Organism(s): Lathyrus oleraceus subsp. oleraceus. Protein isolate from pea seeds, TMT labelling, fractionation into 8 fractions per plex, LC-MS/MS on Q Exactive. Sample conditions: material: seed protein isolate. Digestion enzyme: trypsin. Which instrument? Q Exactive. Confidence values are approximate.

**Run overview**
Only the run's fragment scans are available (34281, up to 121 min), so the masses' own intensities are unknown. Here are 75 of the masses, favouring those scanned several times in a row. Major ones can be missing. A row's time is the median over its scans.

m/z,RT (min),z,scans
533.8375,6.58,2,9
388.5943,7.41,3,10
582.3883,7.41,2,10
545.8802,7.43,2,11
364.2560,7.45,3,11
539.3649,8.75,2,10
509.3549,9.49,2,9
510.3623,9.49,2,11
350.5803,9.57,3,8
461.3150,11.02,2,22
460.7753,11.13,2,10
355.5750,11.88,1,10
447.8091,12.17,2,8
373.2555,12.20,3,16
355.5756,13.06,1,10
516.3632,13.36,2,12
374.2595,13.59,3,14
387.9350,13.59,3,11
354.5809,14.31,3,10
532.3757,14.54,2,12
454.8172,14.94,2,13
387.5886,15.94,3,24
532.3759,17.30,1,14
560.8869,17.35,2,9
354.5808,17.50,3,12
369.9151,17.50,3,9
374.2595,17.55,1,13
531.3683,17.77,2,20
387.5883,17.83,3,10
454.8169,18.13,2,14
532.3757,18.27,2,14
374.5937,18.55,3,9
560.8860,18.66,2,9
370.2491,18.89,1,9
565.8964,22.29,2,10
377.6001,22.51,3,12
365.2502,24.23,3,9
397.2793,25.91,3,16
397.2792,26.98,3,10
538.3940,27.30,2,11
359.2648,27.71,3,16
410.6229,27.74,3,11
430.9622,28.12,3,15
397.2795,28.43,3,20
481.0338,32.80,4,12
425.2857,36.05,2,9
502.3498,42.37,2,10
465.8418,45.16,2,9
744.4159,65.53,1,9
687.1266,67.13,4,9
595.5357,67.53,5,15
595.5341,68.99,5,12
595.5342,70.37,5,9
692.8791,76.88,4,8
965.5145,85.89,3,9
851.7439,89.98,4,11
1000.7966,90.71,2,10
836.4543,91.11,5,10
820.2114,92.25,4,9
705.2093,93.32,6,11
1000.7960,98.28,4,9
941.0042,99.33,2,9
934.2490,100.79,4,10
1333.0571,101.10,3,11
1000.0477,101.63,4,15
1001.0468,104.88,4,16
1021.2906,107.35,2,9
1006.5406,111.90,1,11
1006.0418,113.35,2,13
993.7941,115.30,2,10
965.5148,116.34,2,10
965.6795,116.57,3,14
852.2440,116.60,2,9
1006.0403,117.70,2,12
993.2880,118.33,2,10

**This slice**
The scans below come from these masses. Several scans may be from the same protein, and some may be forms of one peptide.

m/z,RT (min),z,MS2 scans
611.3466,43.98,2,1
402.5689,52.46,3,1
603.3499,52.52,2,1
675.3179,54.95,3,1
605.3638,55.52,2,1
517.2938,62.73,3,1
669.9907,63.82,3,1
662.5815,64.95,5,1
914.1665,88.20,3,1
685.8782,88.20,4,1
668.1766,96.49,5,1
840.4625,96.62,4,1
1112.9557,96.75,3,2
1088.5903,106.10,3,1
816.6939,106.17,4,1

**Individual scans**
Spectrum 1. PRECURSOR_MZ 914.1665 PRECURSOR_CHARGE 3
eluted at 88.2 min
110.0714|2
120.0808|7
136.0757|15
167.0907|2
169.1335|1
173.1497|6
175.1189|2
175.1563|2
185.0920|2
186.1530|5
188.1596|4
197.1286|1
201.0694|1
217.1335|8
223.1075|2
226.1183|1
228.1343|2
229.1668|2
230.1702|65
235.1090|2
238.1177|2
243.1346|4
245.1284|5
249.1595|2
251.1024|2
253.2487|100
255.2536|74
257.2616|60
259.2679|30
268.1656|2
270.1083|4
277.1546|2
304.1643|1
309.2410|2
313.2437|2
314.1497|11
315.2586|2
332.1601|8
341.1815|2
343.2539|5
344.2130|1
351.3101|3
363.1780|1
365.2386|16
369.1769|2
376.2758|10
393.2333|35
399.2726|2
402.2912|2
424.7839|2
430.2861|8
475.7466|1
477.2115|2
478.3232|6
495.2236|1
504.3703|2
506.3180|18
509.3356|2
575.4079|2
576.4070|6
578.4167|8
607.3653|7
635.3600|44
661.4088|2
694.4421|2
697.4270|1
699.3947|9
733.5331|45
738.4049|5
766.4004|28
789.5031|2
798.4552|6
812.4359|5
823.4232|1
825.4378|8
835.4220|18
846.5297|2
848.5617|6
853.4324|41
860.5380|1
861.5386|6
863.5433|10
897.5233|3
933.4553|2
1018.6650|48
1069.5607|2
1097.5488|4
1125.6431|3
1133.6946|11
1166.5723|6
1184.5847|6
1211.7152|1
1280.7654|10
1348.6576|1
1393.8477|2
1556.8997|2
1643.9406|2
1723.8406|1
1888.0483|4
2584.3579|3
Call: [+229.1629]-YIEMSPFSYLFDGLDK[+229.1629]K[+229.1629], firm
From: dihydropyrimidinase (KIW84_020585, A0A9D4Y6S0)
Peak annotations:
immonium F: 120.0808
immonium Y: 136.0757
internal-SP: 185.0920
internal-PF-28: 217.1335
internal-SY-28: 223.1075
cleaved tag: 230.1702
internal-FS: 235.1090
internal-IE: 243.1346
internal-PF: 245.1284
internal-YL-28: 249.1595
internal-SY: 251.1024
internal-YL: 277.1546
internal-SPF-18: 314.1497
internal-SPF: 332.1601
a1: 365.2386
y1: 376.2758
b1: 393.2333
y3^2+: 424.7839
a2: 478.3232
internal-PFSY: 495.2236
b2: 506.3180
a3: 607.3653
b3: 635.3600
y8^2+: 697.4270
y2: 733.5331
a4: 738.4049
b4: 766.4004
a5: 825.4378
b5-18: 835.4220
y3: 848.5617
b5: 853.4324
y5: 1018.6650
a7: 1069.5607
b7: 1097.5488
y6: 1133.6946
b8-18: 1166.5723
b8: 1184.5847
y7: 1280.7654
y8: 1393.8477
y9: 1556.8997
y10: 1643.9406
y12: 1888.0483

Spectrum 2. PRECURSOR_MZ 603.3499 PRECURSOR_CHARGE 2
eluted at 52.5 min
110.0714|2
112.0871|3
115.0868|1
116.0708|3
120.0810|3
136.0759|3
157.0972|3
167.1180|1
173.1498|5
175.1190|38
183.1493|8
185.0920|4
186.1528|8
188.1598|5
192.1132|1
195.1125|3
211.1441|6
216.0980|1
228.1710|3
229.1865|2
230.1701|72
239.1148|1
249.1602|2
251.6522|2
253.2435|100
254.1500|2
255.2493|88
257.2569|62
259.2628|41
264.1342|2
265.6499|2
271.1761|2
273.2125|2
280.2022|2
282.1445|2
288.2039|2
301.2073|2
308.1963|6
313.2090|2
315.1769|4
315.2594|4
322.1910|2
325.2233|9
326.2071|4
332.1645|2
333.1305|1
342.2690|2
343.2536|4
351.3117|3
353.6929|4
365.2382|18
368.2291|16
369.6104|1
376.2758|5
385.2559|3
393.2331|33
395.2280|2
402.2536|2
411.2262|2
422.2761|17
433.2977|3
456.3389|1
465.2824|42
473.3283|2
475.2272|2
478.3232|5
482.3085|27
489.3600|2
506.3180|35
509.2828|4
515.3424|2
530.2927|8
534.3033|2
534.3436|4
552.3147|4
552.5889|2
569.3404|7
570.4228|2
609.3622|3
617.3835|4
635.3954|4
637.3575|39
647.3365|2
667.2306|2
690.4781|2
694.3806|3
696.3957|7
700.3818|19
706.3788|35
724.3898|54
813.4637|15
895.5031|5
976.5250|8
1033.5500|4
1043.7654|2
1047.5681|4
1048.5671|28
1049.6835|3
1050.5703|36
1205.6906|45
Call: [+229.1629]-YLMSPPIR, firm
From: dihydropyrimidinase (KIW84_020585, A0A9D4Y6S0)
Peak annotations:
immonium R-17: 112.0871
immonium Y: 136.0759
y1: 175.1190
cleaved tag: 230.1701
internal-SPP-18: 264.1342
y2-17: 271.1761
internal-SPP: 282.1445
y2: 288.2039
internal-PPI: 308.1963
internal-LMS: 332.1645
a1: 365.2382
y3-17: 368.2291
y3: 385.2559
b1: 393.2331
internal-SPPI: 395.2280
y4-17: 465.2824
a2: 478.3232
y4: 482.3085
b2: 506.3180
y5-17: 552.3147
y5: 569.3404
a3: 609.3622
b3: 637.3575
a4: 696.3957
y6: 700.3818
b4-18: 706.3788
b4: 724.3898
y7: 813.4637
p: 1205.6906

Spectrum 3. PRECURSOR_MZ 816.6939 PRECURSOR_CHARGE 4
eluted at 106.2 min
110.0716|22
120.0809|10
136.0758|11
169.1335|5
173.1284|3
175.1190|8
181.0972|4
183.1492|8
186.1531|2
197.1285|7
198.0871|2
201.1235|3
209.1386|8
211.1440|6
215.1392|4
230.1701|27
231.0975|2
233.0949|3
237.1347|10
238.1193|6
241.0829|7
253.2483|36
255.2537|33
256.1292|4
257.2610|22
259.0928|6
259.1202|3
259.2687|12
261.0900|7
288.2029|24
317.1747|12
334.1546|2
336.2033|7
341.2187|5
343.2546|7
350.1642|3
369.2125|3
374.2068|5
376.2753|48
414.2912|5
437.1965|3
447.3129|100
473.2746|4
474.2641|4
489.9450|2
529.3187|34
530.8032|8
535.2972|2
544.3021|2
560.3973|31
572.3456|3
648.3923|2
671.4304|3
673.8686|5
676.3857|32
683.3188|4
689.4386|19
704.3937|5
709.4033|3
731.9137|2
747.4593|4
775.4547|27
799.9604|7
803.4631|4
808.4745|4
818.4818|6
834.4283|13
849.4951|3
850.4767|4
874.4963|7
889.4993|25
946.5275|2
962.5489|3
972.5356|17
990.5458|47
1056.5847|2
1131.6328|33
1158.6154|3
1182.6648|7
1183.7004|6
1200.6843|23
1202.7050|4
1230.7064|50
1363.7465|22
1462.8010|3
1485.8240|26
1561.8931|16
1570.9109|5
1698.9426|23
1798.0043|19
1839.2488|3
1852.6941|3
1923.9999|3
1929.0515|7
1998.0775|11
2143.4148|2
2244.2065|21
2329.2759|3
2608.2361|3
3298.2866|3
Call: [+229.1629]-LADFVNTPLYVVHVMSIDAMEEIAK[+229.1629], firm
From: dihydropyrimidinase (KIW84_020585, A0A9D4Y6S0)
Peak annotations:
immonium H: 110.0716
immonium F: 120.0809
immonium Y: 136.0758
internal-SI-28: 173.1284
internal-PL-28: 183.1492
internal-SI: 201.1235
internal-VH-28: 209.1386
internal-PL: 211.1440
cleaved tag: 230.1701
internal-EE-28: 231.0975
internal-ME-28: 233.0949
internal-VH: 237.1347
internal-EE-18: 241.0829
internal-EE: 259.0928
internal-ME: 261.0900
internal-VVH: 336.2033
b1: 343.2546
internal-PLY: 374.2068
y1: 376.2753
b2: 414.2912
y2: 447.3129
internal-PLYV: 473.2746
b3: 529.3187
y3: 560.3973
internal-PLYVV: 572.3456
a4: 648.3923
y4-18: 671.4304
b4: 676.3857
y4: 689.4386
internal-PLYVVH: 709.4033
a5: 747.4593
b5: 775.4547
y5: 818.4818
b6: 889.4993
a7: 962.5489
b7-18: 972.5356
b7: 990.5458
b9-18: 1182.6648
b9: 1200.6843
b10: 1363.7465
b12: 1561.8931
b13: 1698.9426
b14: 1798.0043
b15: 1929.0515
b16-18: 1998.0775
b18: 2244.2065

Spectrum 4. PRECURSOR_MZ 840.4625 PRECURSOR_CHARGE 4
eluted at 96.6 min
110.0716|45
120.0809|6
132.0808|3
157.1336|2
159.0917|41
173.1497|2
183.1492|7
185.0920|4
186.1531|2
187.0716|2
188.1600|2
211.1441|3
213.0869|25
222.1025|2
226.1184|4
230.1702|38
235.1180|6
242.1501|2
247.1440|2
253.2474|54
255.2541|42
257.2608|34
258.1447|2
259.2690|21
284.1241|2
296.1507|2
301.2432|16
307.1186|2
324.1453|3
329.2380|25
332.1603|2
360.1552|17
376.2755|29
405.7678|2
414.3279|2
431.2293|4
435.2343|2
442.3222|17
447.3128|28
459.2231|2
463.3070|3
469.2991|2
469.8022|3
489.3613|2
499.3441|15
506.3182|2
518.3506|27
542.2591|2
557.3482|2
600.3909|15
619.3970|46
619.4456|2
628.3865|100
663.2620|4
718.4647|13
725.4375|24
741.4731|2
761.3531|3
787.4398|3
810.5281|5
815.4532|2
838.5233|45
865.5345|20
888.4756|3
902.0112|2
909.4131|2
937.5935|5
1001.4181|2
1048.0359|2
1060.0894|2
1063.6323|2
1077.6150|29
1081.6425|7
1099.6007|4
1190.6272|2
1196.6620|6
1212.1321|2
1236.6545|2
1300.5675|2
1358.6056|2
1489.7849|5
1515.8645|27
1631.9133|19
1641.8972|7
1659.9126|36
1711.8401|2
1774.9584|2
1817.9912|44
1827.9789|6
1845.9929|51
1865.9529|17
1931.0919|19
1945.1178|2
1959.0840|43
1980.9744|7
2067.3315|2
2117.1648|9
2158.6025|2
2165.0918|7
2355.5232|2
Call: [+229.1629]-VIGEPIVSGLALDGSWLWHPDFVTAAK[+229.1629] plus a sodium ion in place of a proton (+21.982 Da), site not determined, good
From: dihydropyrimidinase (KIW84_020585, A0A9D4Y6S0)
Peak annotations:
immonium H: 110.0716
immonium F: 120.0809
immonium W: 159.0917
internal-PI-28: 183.1492
internal-PD-28: 185.0920
internal-GE: 187.0716
internal-PI: 211.1441
internal-PD: 213.0869
cleaved tag: 230.1702
internal-HP: 235.1180
internal-GLA: 242.1501
internal-FV: 247.1440
internal-SGL: 258.1447
internal-GEP: 284.1241
internal-WH-28: 296.1507
a1: 301.2432
internal-WH: 324.1453
b1: 329.2380
internal-PDF: 360.1552
y1: 376.2755
a2: 414.3279
b2: 442.3222
y2: 447.3128
internal-PDFV: 459.2231
b3: 499.3441
y3: 518.3506
a4: 600.3909
y4: 619.3970
b4: 628.3865
y5: 718.4647
b5: 725.4375
a6: 810.5281
b6: 838.5233
y6: 865.5345
b7: 937.5935
b9-18: 1063.6323
y8: 1077.6150
b9: 1081.6425
y9-18: 1196.6620
b13: 1515.8645
a15: 1631.9133
b15-18: 1641.8972
b15: 1659.9126
a16: 1817.9912
b16-18: 1827.9789
b16: 1845.9929
a17: 1931.0919
b17: 1959.0840
y15: 1980.9744
y17: 2165.0918

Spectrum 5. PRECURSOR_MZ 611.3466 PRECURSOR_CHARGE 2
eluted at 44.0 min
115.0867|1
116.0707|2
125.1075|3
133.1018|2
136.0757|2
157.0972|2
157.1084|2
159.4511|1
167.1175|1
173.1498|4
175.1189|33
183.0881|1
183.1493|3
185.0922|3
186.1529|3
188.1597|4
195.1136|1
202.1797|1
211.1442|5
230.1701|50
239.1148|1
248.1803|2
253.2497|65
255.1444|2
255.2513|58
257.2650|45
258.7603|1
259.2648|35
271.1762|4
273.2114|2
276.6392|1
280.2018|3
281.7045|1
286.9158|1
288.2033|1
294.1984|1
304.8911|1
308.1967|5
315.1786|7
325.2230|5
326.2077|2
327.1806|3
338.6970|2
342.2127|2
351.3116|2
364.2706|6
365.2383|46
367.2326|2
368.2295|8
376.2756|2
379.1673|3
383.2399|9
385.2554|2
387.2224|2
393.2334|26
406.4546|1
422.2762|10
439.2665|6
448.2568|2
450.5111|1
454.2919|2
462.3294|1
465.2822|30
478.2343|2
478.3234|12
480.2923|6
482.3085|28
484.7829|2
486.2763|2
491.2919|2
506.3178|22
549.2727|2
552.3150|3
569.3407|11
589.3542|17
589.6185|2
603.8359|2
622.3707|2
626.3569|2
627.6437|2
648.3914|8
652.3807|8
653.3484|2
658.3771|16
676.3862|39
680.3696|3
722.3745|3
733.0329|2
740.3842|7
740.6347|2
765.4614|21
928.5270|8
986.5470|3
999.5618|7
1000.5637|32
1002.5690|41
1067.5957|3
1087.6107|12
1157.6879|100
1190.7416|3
Compared with scan 2, this peptide measures about 15.99 Da heavier. Shared peaks include scan 2's b1, b2, y1, y2, y3, y4 and y5. Moved by the same mass: scan 2's b3 to 653.3484, b4 to 740.3842.
Call: [+229.1629]-YLM[+15.9949]SPPIR, firm
From: dihydropyrimidinase (KIW84_020585, A0A9D4Y6S0)
Peak annotations:
immonium Y: 136.0757
y1-18: 157.1084
y1: 175.1189
cleaved tag: 230.1701
y2-17: 271.1762
y2: 288.2033
internal-PPI: 308.1967
a1: 365.2383
y3-17: 368.2295
y3: 385.2554
b1: 393.2334
y4-17: 465.2822
a2: 478.3234
y4: 482.3085
b2: 506.3178
y5-17: 552.3150
y5: 569.3407
b3-64: 589.3542
y6-64: 652.3807
b3: 653.3484
b4-64: 676.3862
b4-18: 722.3745
b4: 740.3842
y7-64: 765.4614

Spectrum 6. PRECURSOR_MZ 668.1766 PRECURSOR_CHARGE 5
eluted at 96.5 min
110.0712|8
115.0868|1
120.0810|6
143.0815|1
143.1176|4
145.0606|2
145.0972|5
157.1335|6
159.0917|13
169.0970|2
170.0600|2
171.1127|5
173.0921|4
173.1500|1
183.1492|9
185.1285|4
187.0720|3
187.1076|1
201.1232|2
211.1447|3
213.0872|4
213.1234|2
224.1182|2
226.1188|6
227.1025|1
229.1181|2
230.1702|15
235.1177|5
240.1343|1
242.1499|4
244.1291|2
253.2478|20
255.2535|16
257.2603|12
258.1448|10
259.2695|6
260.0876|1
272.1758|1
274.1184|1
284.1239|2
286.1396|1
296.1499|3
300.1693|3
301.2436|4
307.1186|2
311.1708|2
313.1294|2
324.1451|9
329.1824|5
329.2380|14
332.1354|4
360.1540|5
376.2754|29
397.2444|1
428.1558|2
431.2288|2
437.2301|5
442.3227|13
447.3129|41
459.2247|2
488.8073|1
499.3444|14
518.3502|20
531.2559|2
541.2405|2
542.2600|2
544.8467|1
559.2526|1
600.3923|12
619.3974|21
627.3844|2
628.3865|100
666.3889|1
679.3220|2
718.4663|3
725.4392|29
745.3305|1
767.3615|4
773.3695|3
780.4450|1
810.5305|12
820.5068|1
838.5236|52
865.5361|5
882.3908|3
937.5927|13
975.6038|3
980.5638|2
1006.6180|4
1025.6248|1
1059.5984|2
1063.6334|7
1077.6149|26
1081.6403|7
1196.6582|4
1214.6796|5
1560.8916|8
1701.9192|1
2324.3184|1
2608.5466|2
Compared with scan 4, this peptide measures about 21.97 Da lighter. Recurring here: that scan's b9, y1, y2, y3, y4, y5, y6 and y8.
Call: [+229.1629]-VIGEPIVSGLALDGSWLWHPDFVTAAK[+229.1629], firm
From: dihydropyrimidinase (KIW84_020585, A0A9D4Y6S0)
Peak annotations:
immonium H: 110.0712
internal-AA-28: 115.0868
immonium F: 120.0810
internal-AA: 143.0815
internal-IG-28: 143.1176
internal-SG: 145.0606
internal-TA-28: 145.0972
internal-LA-28: 157.1335
immonium W: 159.0917
internal-VS-18: 169.0970
internal-IG: 171.1127
internal-TA: 173.0921
internal-PI-28: 183.1492
internal-LA: 185.1285
internal-GE: 187.0720
internal-VS: 187.1076
internal-VT: 201.1232
internal-PI: 211.1447
internal-PD: 213.0872
internal-VSG-18: 226.1188
internal-EP: 227.1025
internal-LD: 229.1181
cleaved tag: 230.1702
internal-HP: 235.1177
internal-SGL-18: 240.1343
internal-GLA: 242.1499
internal-VSG: 244.1291
internal-SGL: 258.1448
internal-DGS: 260.0876
internal-WL-28: 272.1758
internal-SW: 274.1184
internal-GEP: 284.1239
internal-LDG: 286.1396
internal-WH-28: 296.1499
internal-WL: 300.1693
a1: 301.2436
internal-WH: 324.1451
internal-SGLA: 329.1824
b1: 329.2380
internal-PDF: 360.1540
y1: 376.2754
internal-PIVS: 397.2444
internal-LWH: 437.2301
b2: 442.3227
y2: 447.3129
internal-PDFV: 459.2247
b3: 499.3444
y3: 518.3502
a4: 600.3923
y4: 619.3974
b4: 628.3865
y5: 718.4663
b5: 725.4392
a6: 810.5305
b6-18: 820.5068
b6: 838.5236
y6: 865.5361
b7: 937.5927
y7: 980.5638
b8-18: 1006.6180
y8-18: 1059.5984
b9-18: 1063.6334
y8: 1077.6149
b9: 1081.6403
y9-18: 1196.6582
y9: 1214.6796

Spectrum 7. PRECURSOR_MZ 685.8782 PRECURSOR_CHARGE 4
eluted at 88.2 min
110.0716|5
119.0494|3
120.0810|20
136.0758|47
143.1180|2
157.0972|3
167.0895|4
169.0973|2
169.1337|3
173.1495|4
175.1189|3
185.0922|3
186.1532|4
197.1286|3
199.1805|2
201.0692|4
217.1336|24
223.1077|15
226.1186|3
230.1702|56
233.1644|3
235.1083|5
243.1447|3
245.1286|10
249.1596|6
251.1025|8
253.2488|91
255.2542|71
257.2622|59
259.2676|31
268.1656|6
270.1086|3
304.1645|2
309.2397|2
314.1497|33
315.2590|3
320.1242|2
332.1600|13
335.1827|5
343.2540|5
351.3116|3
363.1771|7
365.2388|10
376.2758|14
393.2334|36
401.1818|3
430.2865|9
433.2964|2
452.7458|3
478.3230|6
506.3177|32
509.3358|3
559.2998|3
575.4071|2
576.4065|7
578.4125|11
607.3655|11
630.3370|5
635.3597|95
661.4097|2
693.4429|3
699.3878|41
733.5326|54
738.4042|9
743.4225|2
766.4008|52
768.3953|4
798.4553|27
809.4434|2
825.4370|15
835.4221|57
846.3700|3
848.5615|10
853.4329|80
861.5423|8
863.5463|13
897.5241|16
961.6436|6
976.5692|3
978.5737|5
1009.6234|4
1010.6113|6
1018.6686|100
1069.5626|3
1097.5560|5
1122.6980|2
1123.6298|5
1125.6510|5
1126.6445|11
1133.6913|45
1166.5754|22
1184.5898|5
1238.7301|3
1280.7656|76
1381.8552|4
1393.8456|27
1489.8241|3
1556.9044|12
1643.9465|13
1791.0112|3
The same neutral mass as scan 1, at another charge and at about the same time. Recurring here: that scan's y2, y3, y5, y6, y7, y8, y9 and y10.
Call: [+229.1629]-YIEMSPFSYLFDGLDK[+229.1629]K[+229.1629], firm
From: dihydropyrimidinase (KIW84_020585, A0A9D4Y6S0)
Peak annotations:
immonium F: 120.0810
immonium Y: 136.0758
internal-SP-28: 157.0972
internal-SP: 185.0922
internal-PF-28: 217.1336
internal-SY-28: 223.1077
cleaved tag: 230.1702
internal-FS: 235.1083
internal-PF: 245.1286
internal-SY: 251.1025
internal-SPF-18: 314.1497
internal-FDG: 320.1242
internal-SPF: 332.1600
a1: 365.2388
y1: 376.2758
b1: 393.2334
a2: 478.3230
b2: 506.3177
a3: 607.3655
b3: 635.3597
y2: 733.5326
a4: 738.4042
b4: 766.4008
a5: 825.4370
b5-18: 835.4221
y3: 848.5615
b5: 853.4329
y4: 961.6436
y5: 1018.6686
a7: 1069.5626
b7: 1097.5560
y6: 1133.6913
b8-18: 1166.5754
b8: 1184.5898
y7: 1280.7656
y8: 1393.8456
y9: 1556.9044
y10: 1643.9465
y11: 1791.0112

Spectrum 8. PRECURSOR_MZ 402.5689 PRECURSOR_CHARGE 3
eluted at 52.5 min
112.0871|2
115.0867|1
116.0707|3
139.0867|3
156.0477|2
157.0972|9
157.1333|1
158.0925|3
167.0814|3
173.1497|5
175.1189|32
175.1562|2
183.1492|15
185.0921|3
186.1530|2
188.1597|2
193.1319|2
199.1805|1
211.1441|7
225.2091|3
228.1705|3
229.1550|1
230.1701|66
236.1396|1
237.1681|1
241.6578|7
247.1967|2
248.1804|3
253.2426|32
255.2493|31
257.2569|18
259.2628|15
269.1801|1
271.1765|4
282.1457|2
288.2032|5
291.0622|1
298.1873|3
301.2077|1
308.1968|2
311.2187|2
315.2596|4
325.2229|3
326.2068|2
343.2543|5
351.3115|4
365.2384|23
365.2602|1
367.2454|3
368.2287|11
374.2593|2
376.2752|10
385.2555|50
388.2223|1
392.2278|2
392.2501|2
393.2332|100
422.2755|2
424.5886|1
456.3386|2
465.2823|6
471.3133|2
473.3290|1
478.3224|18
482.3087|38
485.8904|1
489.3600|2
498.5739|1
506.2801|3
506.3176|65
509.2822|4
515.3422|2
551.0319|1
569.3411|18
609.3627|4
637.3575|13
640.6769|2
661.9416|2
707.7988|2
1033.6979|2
Same neutral mass as scan 2, at another charge and at about the same time. The peaks in common include that scan's b1, b2, b3, y1, y2, y3, y4 and y5.
Call: [+229.1629]-YLMSPPIR, firm
From: dihydropyrimidinase (KIW84_020585, A0A9D4Y6S0)
Peak annotations:
immonium R-17: 112.0871
internal-SP-28: 157.0972
y1-17: 158.0925
internal-SP-18: 167.0814
y1: 175.1189
internal-PI-28: 183.1492
internal-SP: 185.0921
y3^2+: 193.1319
internal-PI: 211.1441
cleaved tag: 230.1701
y4^2+: 241.6578
y2-17: 271.1765
internal-SPP: 282.1457
y2: 288.2032
internal-PPI: 308.1968
a1: 365.2384
y3-18: 367.2454
y3-17: 368.2287
y3: 385.2555
b1: 393.2332
y4-17: 465.2823
a2: 478.3224
y4: 482.3087
b2: 506.3176
y5: 569.3411
a3: 609.3627
b3: 637.3575

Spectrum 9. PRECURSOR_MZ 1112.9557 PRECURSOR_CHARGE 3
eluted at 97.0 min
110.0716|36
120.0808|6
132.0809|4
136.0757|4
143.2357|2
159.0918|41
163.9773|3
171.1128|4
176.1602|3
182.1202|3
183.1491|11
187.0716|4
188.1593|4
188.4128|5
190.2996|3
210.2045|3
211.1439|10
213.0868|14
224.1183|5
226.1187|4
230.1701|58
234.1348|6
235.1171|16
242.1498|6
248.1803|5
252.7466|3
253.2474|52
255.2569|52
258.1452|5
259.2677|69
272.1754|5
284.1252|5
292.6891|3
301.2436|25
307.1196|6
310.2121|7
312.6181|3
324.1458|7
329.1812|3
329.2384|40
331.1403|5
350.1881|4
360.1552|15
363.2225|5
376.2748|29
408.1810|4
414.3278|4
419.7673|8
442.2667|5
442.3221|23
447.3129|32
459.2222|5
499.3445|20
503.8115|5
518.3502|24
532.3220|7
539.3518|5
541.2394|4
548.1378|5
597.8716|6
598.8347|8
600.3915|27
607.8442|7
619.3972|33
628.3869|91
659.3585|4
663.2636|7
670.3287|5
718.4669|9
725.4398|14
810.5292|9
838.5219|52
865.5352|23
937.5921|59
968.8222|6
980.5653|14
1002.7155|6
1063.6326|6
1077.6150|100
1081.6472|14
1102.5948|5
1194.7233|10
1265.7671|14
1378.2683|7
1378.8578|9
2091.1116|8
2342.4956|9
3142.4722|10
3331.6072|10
The same neutral mass as scan 6, at another charge. The peaks in common include scan 6's y1, y2, y3, y4, y5, y6, y7 and y8.
Call: [+229.1629]-VIGEPIVSGLALDGSWLWHPDFVTAAK[+229.1629], firm
From: dihydropyrimidinase (KIW84_020585, A0A9D4Y6S0)
Peak annotations:
immonium H: 110.0716
immonium F: 120.0808
immonium W: 159.0918
internal-IG: 171.1128
internal-PI-28: 183.1491
internal-GE: 187.0716
internal-PI: 211.1439
internal-PD: 213.0868
cleaved tag: 230.1701
internal-HP: 235.1171
internal-GLA: 242.1498
internal-SGL: 258.1452
internal-GEP: 284.1252
a1: 301.2436
internal-PIV: 310.2121
internal-WH: 324.1458
internal-SGLA: 329.1812
b1: 329.2384
internal-GSW: 331.1403
internal-PDF: 360.1552
y1: 376.2748
a2: 414.3278
b2: 442.3221
y2: 447.3129
internal-PDFV: 459.2222
b3: 499.3445
y3: 518.3502
y9-18^2+: 598.8347
a4: 600.3915
y9^2+: 607.8442
y4: 619.3972
b4: 628.3869
y5: 718.4669
b5: 725.4398
a6: 810.5292
b6: 838.5219
y6: 865.5352
b7: 937.5921
y7: 980.5653
b9-18: 1063.6326
y8: 1077.6150
b9: 1081.6472
b10: 1194.7233
b11: 1265.7671
b12: 1378.8578

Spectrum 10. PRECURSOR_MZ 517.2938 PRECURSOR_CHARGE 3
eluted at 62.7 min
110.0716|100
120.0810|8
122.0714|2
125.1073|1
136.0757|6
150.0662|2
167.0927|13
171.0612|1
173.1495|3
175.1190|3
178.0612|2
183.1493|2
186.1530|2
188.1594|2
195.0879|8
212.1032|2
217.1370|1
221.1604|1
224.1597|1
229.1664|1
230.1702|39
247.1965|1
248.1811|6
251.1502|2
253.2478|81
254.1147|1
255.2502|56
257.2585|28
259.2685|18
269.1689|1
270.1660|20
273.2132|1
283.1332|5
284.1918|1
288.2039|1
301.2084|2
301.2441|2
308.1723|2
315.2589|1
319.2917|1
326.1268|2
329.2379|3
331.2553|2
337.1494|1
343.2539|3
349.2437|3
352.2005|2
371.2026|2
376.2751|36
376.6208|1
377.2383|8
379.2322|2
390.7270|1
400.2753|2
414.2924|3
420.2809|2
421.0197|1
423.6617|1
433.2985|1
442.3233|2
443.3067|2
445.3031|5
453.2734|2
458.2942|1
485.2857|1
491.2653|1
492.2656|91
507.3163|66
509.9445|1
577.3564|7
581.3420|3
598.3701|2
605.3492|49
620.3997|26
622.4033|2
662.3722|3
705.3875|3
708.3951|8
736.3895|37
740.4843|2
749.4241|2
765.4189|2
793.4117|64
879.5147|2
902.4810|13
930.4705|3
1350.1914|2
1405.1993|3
Call: [+229.1629]-FDLMGHIMK[+229.1629], firm
From: Pullulanase 1 (KIW84_064685, A0A9D4WD95)
Peak annotations:
immonium H: 110.0716
immonium F: 120.0810
internal-GH-28: 167.0927
internal-GH: 195.0879
cleaved tag: 230.1702
internal-HI: 251.1502
internal-GHI: 308.1723
internal-MGH: 326.1268
a1: 349.2437
y1: 376.2751
b1: 377.2383
y4^2+: 379.2322
b2: 492.2656
y2: 507.3163
a3: 577.3564
b3: 605.3492
y3: 620.3997
a4: 708.3951
b4: 736.3895
a5: 765.4189
b5: 793.4117
a6: 902.4810
b6: 930.4705

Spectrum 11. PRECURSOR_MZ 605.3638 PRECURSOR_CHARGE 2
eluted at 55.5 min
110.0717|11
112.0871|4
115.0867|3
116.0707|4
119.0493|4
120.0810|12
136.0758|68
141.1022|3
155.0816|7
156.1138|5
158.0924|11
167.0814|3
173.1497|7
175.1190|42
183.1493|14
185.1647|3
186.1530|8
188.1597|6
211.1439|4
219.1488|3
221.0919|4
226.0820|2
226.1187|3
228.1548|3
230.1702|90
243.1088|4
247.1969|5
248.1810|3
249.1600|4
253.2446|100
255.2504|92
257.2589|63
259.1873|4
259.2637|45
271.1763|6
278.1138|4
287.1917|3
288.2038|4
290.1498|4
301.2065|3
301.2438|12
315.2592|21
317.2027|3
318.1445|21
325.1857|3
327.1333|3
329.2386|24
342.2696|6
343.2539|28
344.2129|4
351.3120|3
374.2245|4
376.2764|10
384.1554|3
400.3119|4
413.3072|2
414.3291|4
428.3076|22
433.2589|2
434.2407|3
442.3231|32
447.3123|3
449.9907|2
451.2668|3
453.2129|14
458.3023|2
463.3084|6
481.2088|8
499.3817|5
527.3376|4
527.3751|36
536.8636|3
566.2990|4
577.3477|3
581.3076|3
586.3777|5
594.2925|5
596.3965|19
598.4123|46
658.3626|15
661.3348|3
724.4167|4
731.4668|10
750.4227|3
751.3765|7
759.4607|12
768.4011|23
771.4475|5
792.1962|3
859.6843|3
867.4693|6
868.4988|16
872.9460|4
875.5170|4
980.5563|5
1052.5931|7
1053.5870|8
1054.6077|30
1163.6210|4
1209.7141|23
Call: [+229.1629]-IVPGYYLR, firm
From: Pullulanase 1 (KIW84_064685, A0A9D4WD95)
Peak annotations:
immonium R-17: 112.0871
immonium Y: 136.0758
y1-17: 158.0924
y1: 175.1190
cleaved tag: 230.1702
y2-17: 271.1763
y2: 288.2038
a1: 315.2592
internal-PGY: 318.1445
b1: 343.2539
internal-GYY: 384.1554
a2: 414.3291
y3-18: 433.2589
y7^2+: 434.2407
b2: 442.3231
y3: 451.2668
internal-PGYY: 481.2088
internal-PGYYL: 594.2925
b4: 596.3965
a5: 731.4668
y6-17: 751.3765
b5: 759.4607
y6: 768.4011
y7: 867.4693
p: 1209.7141

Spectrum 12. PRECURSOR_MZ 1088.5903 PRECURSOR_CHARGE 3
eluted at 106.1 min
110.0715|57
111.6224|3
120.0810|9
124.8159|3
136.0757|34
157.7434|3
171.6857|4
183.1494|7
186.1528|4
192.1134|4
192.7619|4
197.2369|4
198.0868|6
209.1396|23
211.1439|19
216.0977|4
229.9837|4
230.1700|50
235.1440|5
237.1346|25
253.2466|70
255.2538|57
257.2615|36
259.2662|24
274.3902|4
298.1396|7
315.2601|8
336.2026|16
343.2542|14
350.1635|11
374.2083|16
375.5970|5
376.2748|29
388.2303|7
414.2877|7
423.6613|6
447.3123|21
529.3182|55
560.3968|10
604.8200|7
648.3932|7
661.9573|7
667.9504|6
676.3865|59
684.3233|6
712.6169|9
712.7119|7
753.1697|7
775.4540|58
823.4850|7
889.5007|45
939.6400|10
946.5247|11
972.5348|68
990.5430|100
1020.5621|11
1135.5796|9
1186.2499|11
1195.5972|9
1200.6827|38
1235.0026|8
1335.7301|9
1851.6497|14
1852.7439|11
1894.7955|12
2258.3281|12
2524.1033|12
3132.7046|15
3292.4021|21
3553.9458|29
Same neutral mass as scan 3, in a different charge state and at about the same time. Shared peaks include that scan's b4, b5, b6, b7, b9, y1, y2 and y3.
Call: [+229.1629]-LADFVNTPLYVVHVMSIDAMEEIAK[+229.1629], firm
From: dihydropyrimidinase (KIW84_020585, A0A9D4Y6S0)
Peak annotations:
immonium H: 110.0715
immonium F: 120.0810
immonium Y: 136.0757
internal-PL-28: 183.1494
internal-NT-18: 198.0868
internal-VH-28: 209.1396
internal-PL: 211.1439
internal-NT: 216.0977
cleaved tag: 230.1700
internal-VH: 237.1346
a1: 315.2601
internal-VVH: 336.2026
b1: 343.2542
internal-PLY: 374.2083
y1: 376.2748
b2: 414.2877
y2: 447.3123
b3: 529.3182
y3: 560.3968
a4: 648.3932
b4: 676.3865
b5: 775.4540
b6: 889.5007
b7-18: 972.5348
b7: 990.5430
y7: 1020.5621
y8: 1135.5796
b9: 1200.6827

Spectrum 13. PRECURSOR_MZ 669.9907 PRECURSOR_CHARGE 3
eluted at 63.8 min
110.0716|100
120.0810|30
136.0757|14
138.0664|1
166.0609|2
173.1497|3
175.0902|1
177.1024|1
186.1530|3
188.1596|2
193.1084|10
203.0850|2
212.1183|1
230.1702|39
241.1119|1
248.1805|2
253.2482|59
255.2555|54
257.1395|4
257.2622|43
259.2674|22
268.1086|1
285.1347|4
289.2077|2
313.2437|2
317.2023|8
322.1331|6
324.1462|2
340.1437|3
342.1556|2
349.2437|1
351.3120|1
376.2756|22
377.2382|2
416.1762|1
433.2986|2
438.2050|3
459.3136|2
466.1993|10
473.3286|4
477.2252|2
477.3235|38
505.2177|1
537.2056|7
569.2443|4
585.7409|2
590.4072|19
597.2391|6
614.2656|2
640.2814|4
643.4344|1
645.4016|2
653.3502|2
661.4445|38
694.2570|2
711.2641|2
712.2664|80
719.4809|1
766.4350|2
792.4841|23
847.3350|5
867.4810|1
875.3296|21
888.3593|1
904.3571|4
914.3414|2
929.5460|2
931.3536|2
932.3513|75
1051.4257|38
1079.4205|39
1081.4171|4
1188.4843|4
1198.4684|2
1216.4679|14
Call: [+229.1629]-SC[+45.9877]MDYGFHMAITK[+229.1629], good
From: dihydropyrimidinase (KIW84_020585, A0A9D4Y6S0)
Peak annotations:
immonium H: 110.0716
immonium F: 120.0810
immonium Y: 136.0757
internal-MA-28: 175.0902
internal-MA: 203.0850
cleaved tag: 230.1702
internal-FH-28: 257.1395
internal-FH: 285.1347
a1: 289.2077
b1: 317.2023
internal-HMA: 340.1437
internal-GFH: 342.1556
y1: 376.2756
internal-FHM: 416.1762
a2: 438.2050
y2-18: 459.3136
b2: 466.1993
y2: 477.3235
internal-YGFH: 505.2177
a3: 569.2443
y3: 590.4072
b3: 597.2391
y4-18: 643.4344
y4: 661.4445
b4-18: 694.2570
b4: 712.2664
y5: 792.4841
a5: 847.3350
b5: 875.3296
a6: 904.3571
b6-18: 914.3414
y6: 929.5460
b6: 932.3513
a7: 1051.4257
b7: 1079.4205
a8: 1188.4843
b8-18: 1198.4684
b8: 1216.4679

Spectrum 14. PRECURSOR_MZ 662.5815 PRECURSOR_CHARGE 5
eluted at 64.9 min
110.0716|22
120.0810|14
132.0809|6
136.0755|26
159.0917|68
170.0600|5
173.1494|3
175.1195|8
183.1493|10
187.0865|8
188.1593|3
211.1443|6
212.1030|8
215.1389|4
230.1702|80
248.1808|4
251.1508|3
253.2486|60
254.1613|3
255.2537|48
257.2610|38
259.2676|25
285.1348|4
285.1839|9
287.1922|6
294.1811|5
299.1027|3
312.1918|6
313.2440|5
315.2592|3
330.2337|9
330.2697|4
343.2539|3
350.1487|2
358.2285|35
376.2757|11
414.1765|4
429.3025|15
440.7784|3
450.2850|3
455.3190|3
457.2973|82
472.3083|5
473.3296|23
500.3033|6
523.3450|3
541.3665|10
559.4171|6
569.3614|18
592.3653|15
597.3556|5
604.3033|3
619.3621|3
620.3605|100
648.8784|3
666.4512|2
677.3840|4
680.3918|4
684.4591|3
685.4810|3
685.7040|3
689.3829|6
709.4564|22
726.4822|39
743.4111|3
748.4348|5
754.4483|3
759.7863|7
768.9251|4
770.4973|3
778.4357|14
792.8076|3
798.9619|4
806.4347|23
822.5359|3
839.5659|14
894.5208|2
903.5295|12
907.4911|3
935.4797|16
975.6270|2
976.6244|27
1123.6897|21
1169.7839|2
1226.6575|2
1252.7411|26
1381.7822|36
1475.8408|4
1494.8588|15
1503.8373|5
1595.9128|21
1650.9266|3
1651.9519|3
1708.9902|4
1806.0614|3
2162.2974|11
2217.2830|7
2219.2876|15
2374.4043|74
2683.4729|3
Call: [+229.1629]-GAVYWEPNK[+229.1629]PLTIEEFHIPRPK[+229.1629], firm
From: Enoyl reductase (ER) domain-containing protein (KIW84_071086, A0A9D4ZVF1)
Peak annotations:
immonium H: 110.0716
immonium F: 120.0810
immonium Y: 136.0755
immonium W: 159.0917
internal-PL-28: 183.1493
internal-PL: 211.1443
internal-PN: 212.1030
internal-LT: 215.1389
cleaved tag: 230.1702
internal-HI: 251.1508
internal-PR: 254.1613
internal-FH: 285.1348
b1: 287.1922
internal-PLT-18: 294.1811
internal-PLT: 312.1918
a2: 330.2337
internal-YW: 350.1487
b2: 358.2285
y1: 376.2757
internal-EFH: 414.1765
a3: 429.3025
y2-18: 455.3190
b3: 457.2973
internal-NK[+229.1629]: 472.3083
y2: 473.3296
internal-PNK[+229.1629]: 569.3614
a4: 592.3653
b4: 620.3605
y4-17: 709.4564
y4: 726.4822
b9-18^2+: 743.4111
y15^3+: 759.7863
b5: 806.4347
y5-17: 822.5359
y5: 839.5659
y13-18^2+: 894.5208
y13^2+: 903.5295
a6: 907.4911
b6: 935.4797
y6: 976.6244
y7: 1123.6897
b17-18^2+: 1226.6575
y8: 1252.7411
y9: 1381.7822
a9: 1475.8408
y10: 1494.8588
b9: 1503.8373
y11: 1595.9128
y12: 1708.9902
y13: 1806.0614
y16: 2374.4043

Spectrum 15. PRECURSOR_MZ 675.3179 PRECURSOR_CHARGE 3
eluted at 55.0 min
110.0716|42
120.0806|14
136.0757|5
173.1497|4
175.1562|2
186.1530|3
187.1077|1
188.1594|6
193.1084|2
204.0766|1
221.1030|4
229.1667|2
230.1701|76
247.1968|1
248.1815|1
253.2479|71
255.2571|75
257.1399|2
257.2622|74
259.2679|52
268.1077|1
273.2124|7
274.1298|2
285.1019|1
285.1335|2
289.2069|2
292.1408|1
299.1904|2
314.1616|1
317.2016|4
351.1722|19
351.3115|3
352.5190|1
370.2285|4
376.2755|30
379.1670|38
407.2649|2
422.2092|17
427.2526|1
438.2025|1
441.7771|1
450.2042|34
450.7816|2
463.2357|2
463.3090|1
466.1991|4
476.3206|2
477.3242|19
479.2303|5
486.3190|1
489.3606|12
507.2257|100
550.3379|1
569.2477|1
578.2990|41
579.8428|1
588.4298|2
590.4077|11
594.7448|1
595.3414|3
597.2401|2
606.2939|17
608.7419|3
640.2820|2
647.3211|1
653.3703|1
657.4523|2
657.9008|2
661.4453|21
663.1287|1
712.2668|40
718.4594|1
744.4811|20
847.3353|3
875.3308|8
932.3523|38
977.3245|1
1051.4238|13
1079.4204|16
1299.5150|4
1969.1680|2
Against scan 13, this peptide measures about 15.98 Da heavier. Recurring here: scan 13's b4, b5, b6, b7, y1, y2, y3 and y4.
Call: [+229.1629]-SC[+45.9877]MDYGFHM[+15.9949]AITK[+229.1629], good
From: dihydropyrimidinase (KIW84_020585, A0A9D4Y6S0)
Peak annotations:
immonium H: 110.0716
immonium F: 120.0806
immonium Y: 136.0757
cleaved tag: 230.1701
a1: 289.2069
b1: 317.2016
y1: 376.2755
a2: 438.2025
b2: 466.1991
y2: 477.3242
a3: 569.2477
y3: 590.4077
b3: 597.2401
b8^2+: 608.7419
y4: 661.4453
b4: 712.2668
y5-64: 744.4811
a5: 847.3353
b5: 875.3308
b6: 932.3523
a7: 1051.4238
b7: 1079.4204
b9-64: 1299.5150

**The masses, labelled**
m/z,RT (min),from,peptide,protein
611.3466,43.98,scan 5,[+229.1629]-YLM[+15.9949]SPPIR,dihydropyrimidinase (A0A9D4Y6S0)
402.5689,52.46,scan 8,[+229.1629]-YLMSPPIR,dihydropyrimidinase (A0A9D4Y6S0)
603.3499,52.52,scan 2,[+229.1629]-YLMSPPIR,dihydropyrimidinase (A0A9D4Y6S0)
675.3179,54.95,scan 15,[+229.1629]-SC[+45.9877]MDYGFHM[+15.9949]AITK[+229.1629],dihydropyrimidinase (A0A9D4Y6S0)
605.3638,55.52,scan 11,[+229.1629]-IVPGYYLR,Pullulanase 1 (A0A9D4WD95)
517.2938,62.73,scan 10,[+229.1629]-FDLMGHIMK[+229.1629],Pullulanase 1 (A0A9D4WD95)
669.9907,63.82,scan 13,[+229.1629]-SC[+45.9877]MDYGFHMAITK[+229.1629],dihydropyrimidinase (A0A9D4Y6S0)
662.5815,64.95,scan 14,[+229.1629]-GAVYWEPNK[+229.1629]PLTIEEFHIPRPK[+229.1629],Enoyl reductase (ER) domain-containing protein (A0A9D4ZVF1)
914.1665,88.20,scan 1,[+229.1629]-YIEMSPFSYLFDGLDK[+229.1629]K[+229.1629],dihydropyrimidinase (A0A9D4Y6S0)
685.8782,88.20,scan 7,[+229.1629]-YIEMSPFSYLFDGLDK[+229.1629]K[+229.1629],dihydropyrimidinase (A0A9D4Y6S0)
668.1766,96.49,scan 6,[+229.1629]-VIGEPIVSGLALDGSWLWHPDFVTAAK[+229.1629],dihydropyrimidinase (A0A9D4Y6S0)
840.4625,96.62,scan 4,"[+229.1629]-VIGEPIVSGLALDGSWLWHPDFVTAAK[+229.1629], carrying a sodium ion in place of a proton (+21.982 Da) at an undetermined site",dihydropyrimidinase (A0A9D4Y6S0)
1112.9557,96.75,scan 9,[+229.1629]-VIGEPIVSGLALDGSWLWHPDFVTAAK[+229.1629],dihydropyrimidinase (A0A9D4Y6S0)
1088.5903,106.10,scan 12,[+229.1629]-LADFVNTPLYVVHVMSIDAMEEIAK[+229.1629],dihydropyrimidinase (A0A9D4Y6S0)
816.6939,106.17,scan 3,[+229.1629]-LADFVNTPLYVVHVMSIDAMEEIAK[+229.1629],dihydropyrimidinase (A0A9D4Y6S0)

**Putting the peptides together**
- Scans 1, 2, 3, 4, 5, 6, 7, 8, 9, 12, 13 and 15: 5 peptides of dihydropyrimidinase (KIW84_020585, A0A9D4Y6S0). These scans cover residues 172-184, 282-306, 314-348 and 507-523 of its 542 residues.
- Scans 10 and 11: 2 peptides of Pullulanase 1 (KIW84_064685, A0A9D4WD95). These scans cover residues 486-493 and 538-546 of its 952 residues.